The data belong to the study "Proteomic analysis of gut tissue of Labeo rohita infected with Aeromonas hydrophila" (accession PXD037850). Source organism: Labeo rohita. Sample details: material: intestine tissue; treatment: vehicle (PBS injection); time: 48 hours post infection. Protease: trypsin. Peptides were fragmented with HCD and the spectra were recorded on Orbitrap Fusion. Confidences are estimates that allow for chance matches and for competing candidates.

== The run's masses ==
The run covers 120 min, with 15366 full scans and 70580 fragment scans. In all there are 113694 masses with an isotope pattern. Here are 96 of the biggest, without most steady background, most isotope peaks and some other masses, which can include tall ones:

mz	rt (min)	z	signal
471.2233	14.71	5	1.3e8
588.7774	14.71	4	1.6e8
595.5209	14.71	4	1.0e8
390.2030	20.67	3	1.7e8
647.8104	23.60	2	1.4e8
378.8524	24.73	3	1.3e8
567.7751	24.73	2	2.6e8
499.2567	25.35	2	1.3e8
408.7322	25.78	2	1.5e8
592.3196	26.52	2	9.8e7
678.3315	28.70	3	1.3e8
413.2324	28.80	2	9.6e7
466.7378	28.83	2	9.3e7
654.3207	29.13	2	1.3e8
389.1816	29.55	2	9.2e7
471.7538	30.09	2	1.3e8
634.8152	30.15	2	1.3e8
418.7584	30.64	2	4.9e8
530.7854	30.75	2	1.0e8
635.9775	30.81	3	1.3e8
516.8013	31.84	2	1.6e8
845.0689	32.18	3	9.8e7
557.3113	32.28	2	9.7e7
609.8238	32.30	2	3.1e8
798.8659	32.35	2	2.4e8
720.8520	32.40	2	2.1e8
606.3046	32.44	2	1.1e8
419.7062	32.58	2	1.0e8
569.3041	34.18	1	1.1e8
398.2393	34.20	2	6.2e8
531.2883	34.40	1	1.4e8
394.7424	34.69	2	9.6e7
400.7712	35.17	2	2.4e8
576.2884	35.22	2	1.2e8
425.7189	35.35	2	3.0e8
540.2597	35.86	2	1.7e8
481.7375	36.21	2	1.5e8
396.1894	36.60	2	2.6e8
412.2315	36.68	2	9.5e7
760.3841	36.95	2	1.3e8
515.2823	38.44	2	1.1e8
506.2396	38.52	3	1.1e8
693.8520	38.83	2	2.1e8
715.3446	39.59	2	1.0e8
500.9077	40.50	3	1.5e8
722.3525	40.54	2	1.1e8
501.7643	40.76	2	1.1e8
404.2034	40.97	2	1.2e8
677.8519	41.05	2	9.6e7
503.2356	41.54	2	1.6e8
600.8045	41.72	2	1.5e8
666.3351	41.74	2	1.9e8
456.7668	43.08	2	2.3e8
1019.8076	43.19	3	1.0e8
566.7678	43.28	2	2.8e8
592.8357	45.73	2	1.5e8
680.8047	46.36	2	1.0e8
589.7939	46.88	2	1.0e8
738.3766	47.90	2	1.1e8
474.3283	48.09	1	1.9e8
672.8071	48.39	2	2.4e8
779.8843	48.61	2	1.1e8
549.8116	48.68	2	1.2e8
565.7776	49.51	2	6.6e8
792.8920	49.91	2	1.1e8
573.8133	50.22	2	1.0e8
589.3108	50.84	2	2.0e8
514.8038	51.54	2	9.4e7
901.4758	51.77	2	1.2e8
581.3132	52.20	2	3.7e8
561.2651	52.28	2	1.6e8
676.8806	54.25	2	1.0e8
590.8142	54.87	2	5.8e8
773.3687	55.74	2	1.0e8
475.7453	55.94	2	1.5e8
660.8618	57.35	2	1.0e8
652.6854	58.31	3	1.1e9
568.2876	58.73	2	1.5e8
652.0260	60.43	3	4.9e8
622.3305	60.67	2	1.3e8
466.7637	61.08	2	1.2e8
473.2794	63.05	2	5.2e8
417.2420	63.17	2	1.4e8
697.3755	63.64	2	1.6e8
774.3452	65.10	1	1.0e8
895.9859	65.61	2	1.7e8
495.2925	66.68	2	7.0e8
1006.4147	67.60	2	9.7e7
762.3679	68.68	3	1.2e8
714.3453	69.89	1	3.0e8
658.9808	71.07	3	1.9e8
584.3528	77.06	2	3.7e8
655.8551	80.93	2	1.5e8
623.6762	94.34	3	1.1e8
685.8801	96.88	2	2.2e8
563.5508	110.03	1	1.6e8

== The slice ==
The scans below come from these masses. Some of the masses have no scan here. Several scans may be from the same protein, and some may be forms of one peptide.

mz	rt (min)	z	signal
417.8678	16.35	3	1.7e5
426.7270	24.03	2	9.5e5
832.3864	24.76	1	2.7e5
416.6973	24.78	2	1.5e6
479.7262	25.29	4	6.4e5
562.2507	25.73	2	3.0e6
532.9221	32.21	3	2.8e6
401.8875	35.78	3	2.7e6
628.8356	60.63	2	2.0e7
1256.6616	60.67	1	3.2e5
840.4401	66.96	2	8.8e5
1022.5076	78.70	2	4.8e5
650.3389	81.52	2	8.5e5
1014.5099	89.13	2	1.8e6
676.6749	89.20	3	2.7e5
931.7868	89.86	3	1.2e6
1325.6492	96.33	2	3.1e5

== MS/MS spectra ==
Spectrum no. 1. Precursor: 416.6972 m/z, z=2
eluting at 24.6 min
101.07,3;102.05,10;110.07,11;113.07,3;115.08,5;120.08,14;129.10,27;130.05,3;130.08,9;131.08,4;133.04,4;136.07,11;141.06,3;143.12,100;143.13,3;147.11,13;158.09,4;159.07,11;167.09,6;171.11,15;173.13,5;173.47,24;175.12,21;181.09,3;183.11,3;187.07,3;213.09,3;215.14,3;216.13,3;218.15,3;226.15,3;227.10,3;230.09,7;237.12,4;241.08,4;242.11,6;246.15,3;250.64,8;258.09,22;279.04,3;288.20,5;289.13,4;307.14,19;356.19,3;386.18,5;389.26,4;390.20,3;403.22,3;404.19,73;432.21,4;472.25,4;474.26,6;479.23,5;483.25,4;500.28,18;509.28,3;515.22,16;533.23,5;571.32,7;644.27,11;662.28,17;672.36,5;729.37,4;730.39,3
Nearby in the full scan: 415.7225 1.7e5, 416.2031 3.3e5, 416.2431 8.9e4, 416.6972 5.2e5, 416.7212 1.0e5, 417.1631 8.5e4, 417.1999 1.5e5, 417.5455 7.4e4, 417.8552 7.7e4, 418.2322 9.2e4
Top candidate: GLEEPC[+57.0215]K - very high
Ion assignments: 102.05 (imm. E), 129.10 (y1-H2O), 130.08 (y1-NH3), 133.04 (imm. C(cam)), 143.12 (a2), 147.11 (y1), 171.11 (b2), 227.10 (internal EP), 230.09 (internal PC[+57.0215]-CO), 258.09 (internal PC[+57.0215]), 289.13 (y2-H2O), 307.14 (y2), 386.18 (y3-H2O), 404.19 (y3), 515.22 (y4-H2O), 533.23 (y4), 644.27 (y5-H2O), 662.28 (y5)
Probably co-isolated: TGTAPLDR [z=2] - 159.07 (b2), 175.12 (y1), 403.22 (y3), 500.28 (y4), 571.32 (y5), 672.36 (y6)

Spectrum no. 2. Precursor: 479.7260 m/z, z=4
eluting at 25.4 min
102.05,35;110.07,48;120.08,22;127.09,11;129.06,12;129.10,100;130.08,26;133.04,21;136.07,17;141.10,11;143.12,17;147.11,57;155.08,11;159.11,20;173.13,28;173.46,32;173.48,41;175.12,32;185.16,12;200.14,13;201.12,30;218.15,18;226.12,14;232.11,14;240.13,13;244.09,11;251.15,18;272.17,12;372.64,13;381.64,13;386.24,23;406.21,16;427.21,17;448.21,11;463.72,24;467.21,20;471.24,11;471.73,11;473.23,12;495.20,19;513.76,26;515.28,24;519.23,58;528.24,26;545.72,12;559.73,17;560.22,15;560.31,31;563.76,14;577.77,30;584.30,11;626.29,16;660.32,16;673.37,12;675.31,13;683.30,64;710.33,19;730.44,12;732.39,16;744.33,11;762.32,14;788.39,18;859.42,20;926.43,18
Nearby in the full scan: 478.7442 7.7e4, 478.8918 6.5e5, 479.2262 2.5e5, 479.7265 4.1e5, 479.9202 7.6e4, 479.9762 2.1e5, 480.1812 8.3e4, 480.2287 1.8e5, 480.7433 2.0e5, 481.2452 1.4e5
Top candidate: KGTVEC[+57.0215]SVEDKGNSSYR - very high
Ion assignments: 102.05 (imm. E), 133.04 (imm. C(cam)), 136.07 (imm. Y), 175.12 (y1), 386.24 (b4), 406.21 (y7++), 463.72 (y8++), 515.28 (b5), 519.23 (y9-H2O++), 528.24 (y9++), 577.77 (y10++), 626.29 (y5), 675.31 (b6), 683.30 (y6), 744.33 (b7-H2O), 926.43 (y8)

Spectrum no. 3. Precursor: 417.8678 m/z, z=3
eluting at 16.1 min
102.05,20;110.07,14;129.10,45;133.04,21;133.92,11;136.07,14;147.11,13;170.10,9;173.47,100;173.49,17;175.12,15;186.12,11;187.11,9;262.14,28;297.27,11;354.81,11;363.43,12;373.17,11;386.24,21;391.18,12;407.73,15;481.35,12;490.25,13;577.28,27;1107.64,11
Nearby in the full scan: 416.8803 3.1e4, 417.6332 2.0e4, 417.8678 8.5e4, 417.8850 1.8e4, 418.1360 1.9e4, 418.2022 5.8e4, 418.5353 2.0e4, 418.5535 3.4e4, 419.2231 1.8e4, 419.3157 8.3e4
Top candidate: KGTVEC[+57.0215]SVEDK - very high
Ion assignments: 102.05 (imm. E), 129.10 (y1-H2O), 133.04 (imm. C(cam)), 147.11 (y1), 186.12 (b2), 262.14 (y2), 373.17 (y3-H2O), 386.24 (b4), 391.18 (y3), 490.25 (y4), 577.28 (y5)

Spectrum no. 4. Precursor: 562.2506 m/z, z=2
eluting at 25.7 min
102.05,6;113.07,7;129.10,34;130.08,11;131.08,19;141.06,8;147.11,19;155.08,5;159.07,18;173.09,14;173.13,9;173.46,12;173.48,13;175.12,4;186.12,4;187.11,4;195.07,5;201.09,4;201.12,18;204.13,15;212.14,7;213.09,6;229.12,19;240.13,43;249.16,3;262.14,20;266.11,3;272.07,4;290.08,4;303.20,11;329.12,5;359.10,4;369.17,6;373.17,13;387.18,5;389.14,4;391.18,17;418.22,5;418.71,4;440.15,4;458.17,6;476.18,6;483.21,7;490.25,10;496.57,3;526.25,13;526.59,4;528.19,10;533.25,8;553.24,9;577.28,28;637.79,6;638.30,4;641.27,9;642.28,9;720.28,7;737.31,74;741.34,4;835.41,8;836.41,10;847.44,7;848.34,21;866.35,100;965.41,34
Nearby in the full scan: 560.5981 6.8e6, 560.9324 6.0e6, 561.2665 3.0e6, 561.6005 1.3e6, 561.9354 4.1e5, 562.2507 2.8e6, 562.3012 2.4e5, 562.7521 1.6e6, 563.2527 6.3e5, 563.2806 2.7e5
Compared with scan 3, the neutral mass is about 128.09 Da lighter. Shared peaks include scan 3's y1, y2, y3, y4 and y5.
Top candidate: GTVEC[+57.0215]SVEDK - very high
Ion assignments: 102.05 (imm. E), 129.10 (y1-H2O), 130.08 (y1-NH3), 131.08 (a2), 141.06 (b2-H2O), 147.11 (y1), 159.07 (b2), 173.13 (internal TV-CO), 187.11 (internal SV), 201.12 (internal TV), 229.12 (internal VE), 240.13 (b3-H2O), 262.14 (y2), 272.07 (internal EC[+57.0215]-H2O), 290.08 (internal EC[+57.0215]), 369.17 (b4-H2O), 373.17 (y3-H2O), 387.18 (b4), 389.14 (internal VEC[+57.0215]), 391.18 (y3), 476.18 (internal VEC[+57.0215]S), 483.21 (y8++), 490.25 (y4), 553.24 (precursor-H2O++), 577.28 (y5), 720.28 (y6-NH3), 737.31 (y6), 848.34 (y7-H2O), 866.35 (y7), 965.41 (y8)

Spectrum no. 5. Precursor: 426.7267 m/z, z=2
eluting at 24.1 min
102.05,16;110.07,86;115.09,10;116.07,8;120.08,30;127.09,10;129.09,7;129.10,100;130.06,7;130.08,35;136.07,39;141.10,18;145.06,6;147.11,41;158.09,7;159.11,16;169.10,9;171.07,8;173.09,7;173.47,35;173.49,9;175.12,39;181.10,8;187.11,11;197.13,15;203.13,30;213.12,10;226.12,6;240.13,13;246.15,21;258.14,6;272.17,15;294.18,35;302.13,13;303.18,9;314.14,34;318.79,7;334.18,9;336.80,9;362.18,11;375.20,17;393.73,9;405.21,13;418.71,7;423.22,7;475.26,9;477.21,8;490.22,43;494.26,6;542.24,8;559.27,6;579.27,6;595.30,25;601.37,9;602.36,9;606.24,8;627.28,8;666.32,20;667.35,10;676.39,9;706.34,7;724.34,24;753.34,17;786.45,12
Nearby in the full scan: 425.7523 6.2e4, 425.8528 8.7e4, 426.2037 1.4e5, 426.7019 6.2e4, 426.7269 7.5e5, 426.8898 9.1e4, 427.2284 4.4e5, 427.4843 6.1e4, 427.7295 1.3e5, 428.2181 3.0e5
Top candidate: KETAEFK - very high
Ion assignments: 102.05 (imm. E), 120.08 (imm. F), 129.10 (y1-H2O), 130.08 (y1-NH3), 147.11 (y1), 240.13 (b2-H2O), 258.14 (b2), 294.18 (y2), 302.13 (internal ETA), 405.21 (y3-H2O), 423.22 (y3), 494.26 (y4), 542.24 (b5-NH3), 559.27 (b5), 595.30 (y5), 706.34 (b6), 724.34 (y6)

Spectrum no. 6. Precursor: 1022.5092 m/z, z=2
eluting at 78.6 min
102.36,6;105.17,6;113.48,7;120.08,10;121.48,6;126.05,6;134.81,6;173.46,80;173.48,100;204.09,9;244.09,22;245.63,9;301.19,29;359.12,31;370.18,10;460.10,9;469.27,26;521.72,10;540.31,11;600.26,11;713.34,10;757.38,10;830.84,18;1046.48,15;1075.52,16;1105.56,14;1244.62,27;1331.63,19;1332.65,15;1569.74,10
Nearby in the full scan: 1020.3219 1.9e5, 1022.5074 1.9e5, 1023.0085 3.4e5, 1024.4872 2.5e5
Top candidate: NEDIQLSPFM[+15.9949]AEIAPAPGK - high
Ion assignments: 120.08 (imm. F), 244.09 (b2), 301.19 (y3), 359.12 (b3), 469.27 (y5), 540.31 (y6), 600.26 (b5), 713.34 (b6), 1244.62 (y12)

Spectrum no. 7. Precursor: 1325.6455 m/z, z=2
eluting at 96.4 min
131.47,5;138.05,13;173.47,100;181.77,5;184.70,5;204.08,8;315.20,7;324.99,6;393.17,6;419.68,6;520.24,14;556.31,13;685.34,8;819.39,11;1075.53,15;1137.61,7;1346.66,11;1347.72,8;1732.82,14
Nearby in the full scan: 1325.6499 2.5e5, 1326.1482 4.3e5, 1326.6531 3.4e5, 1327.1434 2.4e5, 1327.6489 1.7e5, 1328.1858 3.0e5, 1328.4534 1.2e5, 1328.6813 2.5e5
Top candidate: SADFVVEAVGDDVGTLGFSVEGPSPAK - high
Ion assignments: 315.20 (y3), 520.24 (b5), 556.31 (y6), 685.34 (y7), 819.39 (b8), 1075.53 (y11), 1732.82 (y18)

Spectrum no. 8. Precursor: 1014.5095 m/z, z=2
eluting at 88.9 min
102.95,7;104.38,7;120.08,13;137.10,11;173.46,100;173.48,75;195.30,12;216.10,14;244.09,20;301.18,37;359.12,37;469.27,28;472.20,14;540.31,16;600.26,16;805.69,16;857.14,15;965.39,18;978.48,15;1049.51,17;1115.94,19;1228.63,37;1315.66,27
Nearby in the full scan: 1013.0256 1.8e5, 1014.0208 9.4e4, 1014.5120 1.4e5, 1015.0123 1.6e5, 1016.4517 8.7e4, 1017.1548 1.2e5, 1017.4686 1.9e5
Relative to scan 6, the neutral mass is about 16.00 Da lighter. Recurring here: scan 6's b2, b3, b5, y3, y5 and y6. Shifted by that mass: that scan's y12 to 1228.63.
Top candidate: NEDIQLSPFMAEIAPAPGK - very high
Ion assignments: 120.08 (imm. F), 216.10 (a2), 244.09 (b2), 301.18 (y3), 359.12 (b3), 469.27 (y5), 472.20 (b4), 540.31 (y6), 600.26 (b5), 1228.63 (y12), 1315.66 (y13)

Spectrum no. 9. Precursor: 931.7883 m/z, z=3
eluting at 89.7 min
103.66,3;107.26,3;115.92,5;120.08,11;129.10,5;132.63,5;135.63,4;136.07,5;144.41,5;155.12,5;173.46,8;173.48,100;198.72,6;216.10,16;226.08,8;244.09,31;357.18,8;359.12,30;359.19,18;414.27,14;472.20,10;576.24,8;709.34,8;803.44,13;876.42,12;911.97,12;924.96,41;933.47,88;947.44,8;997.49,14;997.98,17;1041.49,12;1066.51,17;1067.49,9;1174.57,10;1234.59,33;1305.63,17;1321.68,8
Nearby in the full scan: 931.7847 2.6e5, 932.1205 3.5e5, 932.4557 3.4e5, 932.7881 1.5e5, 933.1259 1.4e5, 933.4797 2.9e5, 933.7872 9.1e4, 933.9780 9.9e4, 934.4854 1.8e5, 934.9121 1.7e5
Relative to scan 8, the neutral mass is about 765.34 Da heavier. Shared peaks include that scan's b2, b3 and b4. Moved by the same mass: scan 8's y3 to 1066.51 (y9 here), y5 to 1234.59 (y11 here), y6 to 1305.63 (y12 here).
Top candidate: NEDIQLSPFMAEIAPAPGKDFYPDK - high
Ion assignments: 120.08 (imm. F), 129.10 (y1-H2O), 136.07 (imm. Y), 216.10 (a2), 226.08 (b2-H2O), 244.09 (b2), 359.12 (b3), 359.19 (y3), 472.20 (b4), 576.24 (internal PFMAE), 997.49 (y18++), 1066.51 (y9), 1234.59 (y11), 1305.63 (y12)

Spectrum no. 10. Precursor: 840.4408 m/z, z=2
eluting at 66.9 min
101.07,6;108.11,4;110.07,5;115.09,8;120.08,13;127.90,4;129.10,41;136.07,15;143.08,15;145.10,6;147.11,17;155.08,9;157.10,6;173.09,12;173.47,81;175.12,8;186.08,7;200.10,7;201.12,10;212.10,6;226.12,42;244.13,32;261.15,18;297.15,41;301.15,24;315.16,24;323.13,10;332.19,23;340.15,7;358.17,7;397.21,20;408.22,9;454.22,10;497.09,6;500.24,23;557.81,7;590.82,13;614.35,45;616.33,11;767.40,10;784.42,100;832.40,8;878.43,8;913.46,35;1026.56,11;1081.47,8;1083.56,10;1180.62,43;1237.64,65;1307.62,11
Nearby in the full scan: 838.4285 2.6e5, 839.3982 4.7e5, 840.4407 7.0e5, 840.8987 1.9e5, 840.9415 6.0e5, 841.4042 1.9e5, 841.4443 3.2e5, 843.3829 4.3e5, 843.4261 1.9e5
Top candidate: [+43.0058]-VTAQGPGLEPAGNIANK - high
Ion assignments: 101.07 (imm. Q), 115.09 (a1), 129.10 (y1-H2O), 143.08 (b1), 145.10 (internal TA-CO), 147.11 (y1), 155.08 (internal GP), 173.09 (internal TA), 186.08 (internal QG), 200.10 (internal AQ), 212.10 (internal GPG), 226.12 (b2-H2O), 244.13 (b2), 261.15 (y2), 297.15 (b3-H2O), 301.15 (internal TAQ), 315.16 (b3), 332.19 (y3), 358.17 (internal TAQG), 397.21 (internal PGLE), 500.24 (b5), 590.82 (y12++), 616.33 (y6), 767.40 (b8), 784.42 (y8), 878.43 (b9-H2O), 913.46 (y9), 1026.56 (y10), 1083.56 (y11), 1180.62 (y12), 1237.64 (y13)

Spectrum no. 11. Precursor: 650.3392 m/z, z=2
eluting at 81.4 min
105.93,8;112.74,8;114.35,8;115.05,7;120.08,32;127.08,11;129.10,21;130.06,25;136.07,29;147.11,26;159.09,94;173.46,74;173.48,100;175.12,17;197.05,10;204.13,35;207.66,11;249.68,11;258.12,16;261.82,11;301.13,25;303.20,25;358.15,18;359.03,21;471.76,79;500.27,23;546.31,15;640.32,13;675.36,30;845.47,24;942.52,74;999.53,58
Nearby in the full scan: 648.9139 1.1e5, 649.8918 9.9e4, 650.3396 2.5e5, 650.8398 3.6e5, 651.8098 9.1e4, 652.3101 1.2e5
Top candidate: [+43.0058]-AWGPGLESGVVGK - moderate
Ion assignments: 115.05 (b1), 129.10 (y1-H2O), 147.11 (y1), 159.09 (imm. W), 204.13 (y2), 301.13 (b2), 303.20 (y3), 358.15 (b3), 471.76 (y10++), 500.27 (y11++), 546.31 (y6), 675.36 (y7), 845.47 (y9), 942.52 (y10), 999.53 (y11)

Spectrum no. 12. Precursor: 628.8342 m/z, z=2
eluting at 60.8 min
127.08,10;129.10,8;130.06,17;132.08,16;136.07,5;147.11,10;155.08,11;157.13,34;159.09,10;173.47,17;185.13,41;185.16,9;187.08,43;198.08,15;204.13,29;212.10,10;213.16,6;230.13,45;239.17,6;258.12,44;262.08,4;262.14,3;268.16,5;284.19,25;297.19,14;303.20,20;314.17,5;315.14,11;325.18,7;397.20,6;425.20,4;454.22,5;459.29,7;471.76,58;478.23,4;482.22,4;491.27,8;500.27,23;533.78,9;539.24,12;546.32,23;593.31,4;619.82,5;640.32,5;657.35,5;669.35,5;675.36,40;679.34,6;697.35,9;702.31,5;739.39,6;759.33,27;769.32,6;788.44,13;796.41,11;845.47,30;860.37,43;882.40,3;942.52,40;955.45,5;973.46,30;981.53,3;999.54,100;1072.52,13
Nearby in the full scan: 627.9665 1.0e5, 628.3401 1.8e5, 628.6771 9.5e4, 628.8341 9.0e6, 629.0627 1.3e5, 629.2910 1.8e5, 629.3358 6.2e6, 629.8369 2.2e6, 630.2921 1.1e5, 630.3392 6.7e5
Top candidate: AWGPGLESGVVGK - very high
Ion assignments: 127.08 (internal GP-CO), 129.10 (y1-H2O), 147.11 (y1), 155.08 (internal GP), 159.09 (imm. W), 204.13 (y2), 212.10 (internal GPG), 230.13 (a2), 258.12 (b2), 268.16 (internal PGL), 303.20 (y3), 315.14 (b3), 325.18 (internal GPGL), 397.20 (internal PGLE), 459.29 (y5), 471.76 (y10++), 491.27 (y11-H2O++), 500.27 (y11++), 546.32 (y6), 593.31 (y12++), 619.82 (precursor-H2O++), 657.35 (y7-H2O), 675.36 (y7), 788.44 (y8), 845.47 (y9), 942.52 (y10), 981.53 (y11-H2O), 999.54 (y11)

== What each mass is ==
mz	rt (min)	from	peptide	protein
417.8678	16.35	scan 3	KGTVEC[+57.0215]SVEDK	Filamin-A-like isoform X2 (A0A498MUQ8)
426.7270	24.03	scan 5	KETAEFK	Filamin-A-like isoform X2 (A0A498MUQ8)
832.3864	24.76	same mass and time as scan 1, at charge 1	GLEEPC[+57.0215]K	Filamin-A-like isoform X2 (A0A498MUQ8)
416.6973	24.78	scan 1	GLEEPC[+57.0215]K	Filamin-A-like isoform X2 (A0A498MUQ8)
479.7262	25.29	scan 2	KGTVEC[+57.0215]SVEDKGNSSYR	Filamin-A-like isoform X2 (A0A498MUQ8)
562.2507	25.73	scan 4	GTVEC[+57.0215]SVEDK	Filamin-A-like isoform X2 (A0A498MUQ8)
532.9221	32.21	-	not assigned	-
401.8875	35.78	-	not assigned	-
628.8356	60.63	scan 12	AWGPGLESGVVGK	Filamin-A-like isoform X2 (A0A498MUQ8)
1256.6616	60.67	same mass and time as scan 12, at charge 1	AWGPGLESGVVGK	Filamin-A-like isoform X2 (A0A498MUQ8)
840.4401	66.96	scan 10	[+43.0058]-VTAQGPGLEPAGNIANK	Filamin-A-like isoform X2 (A0A498MUQ8)
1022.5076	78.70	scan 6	NEDIQLSPFM[+15.9949]AEIAPAPGK	Filamin-A-like isoform X2 (A0A498MUQ8)
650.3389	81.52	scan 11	[+43.0058]-AWGPGLESGVVGK (uncertain)	Filamin-A-like isoform X2 (A0A498MUQ8), if the peptide is right
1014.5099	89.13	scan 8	NEDIQLSPFMAEIAPAPGK	Filamin-A-like isoform X2 (A0A498MUQ8)
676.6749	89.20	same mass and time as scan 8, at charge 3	NEDIQLSPFMAEIAPAPGK	Filamin-A-like isoform X2 (A0A498MUQ8)
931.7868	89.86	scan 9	NEDIQLSPFMAEIAPAPGKDFYPDK	Filamin-A-like isoform X2 (A0A498MUQ8)
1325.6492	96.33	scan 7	SADFVVEAVGDDVGTLGFSVEGPSPAK	Filamin-A-like isoform X2 (A0A498MUQ8)

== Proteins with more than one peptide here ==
- Scans 1, 2, 3, 4, 5, 6, 7, 8, 9, 10 and 12: 10 peptides of Filamin-A-like isoform X2 (ROHU_022969, A0A498MUQ8). These scans cover residues 358-374, 401-417, 472-478, 498-504, 556-595 and 626-650 of its 2487 residues. Scan 11 may belong here too.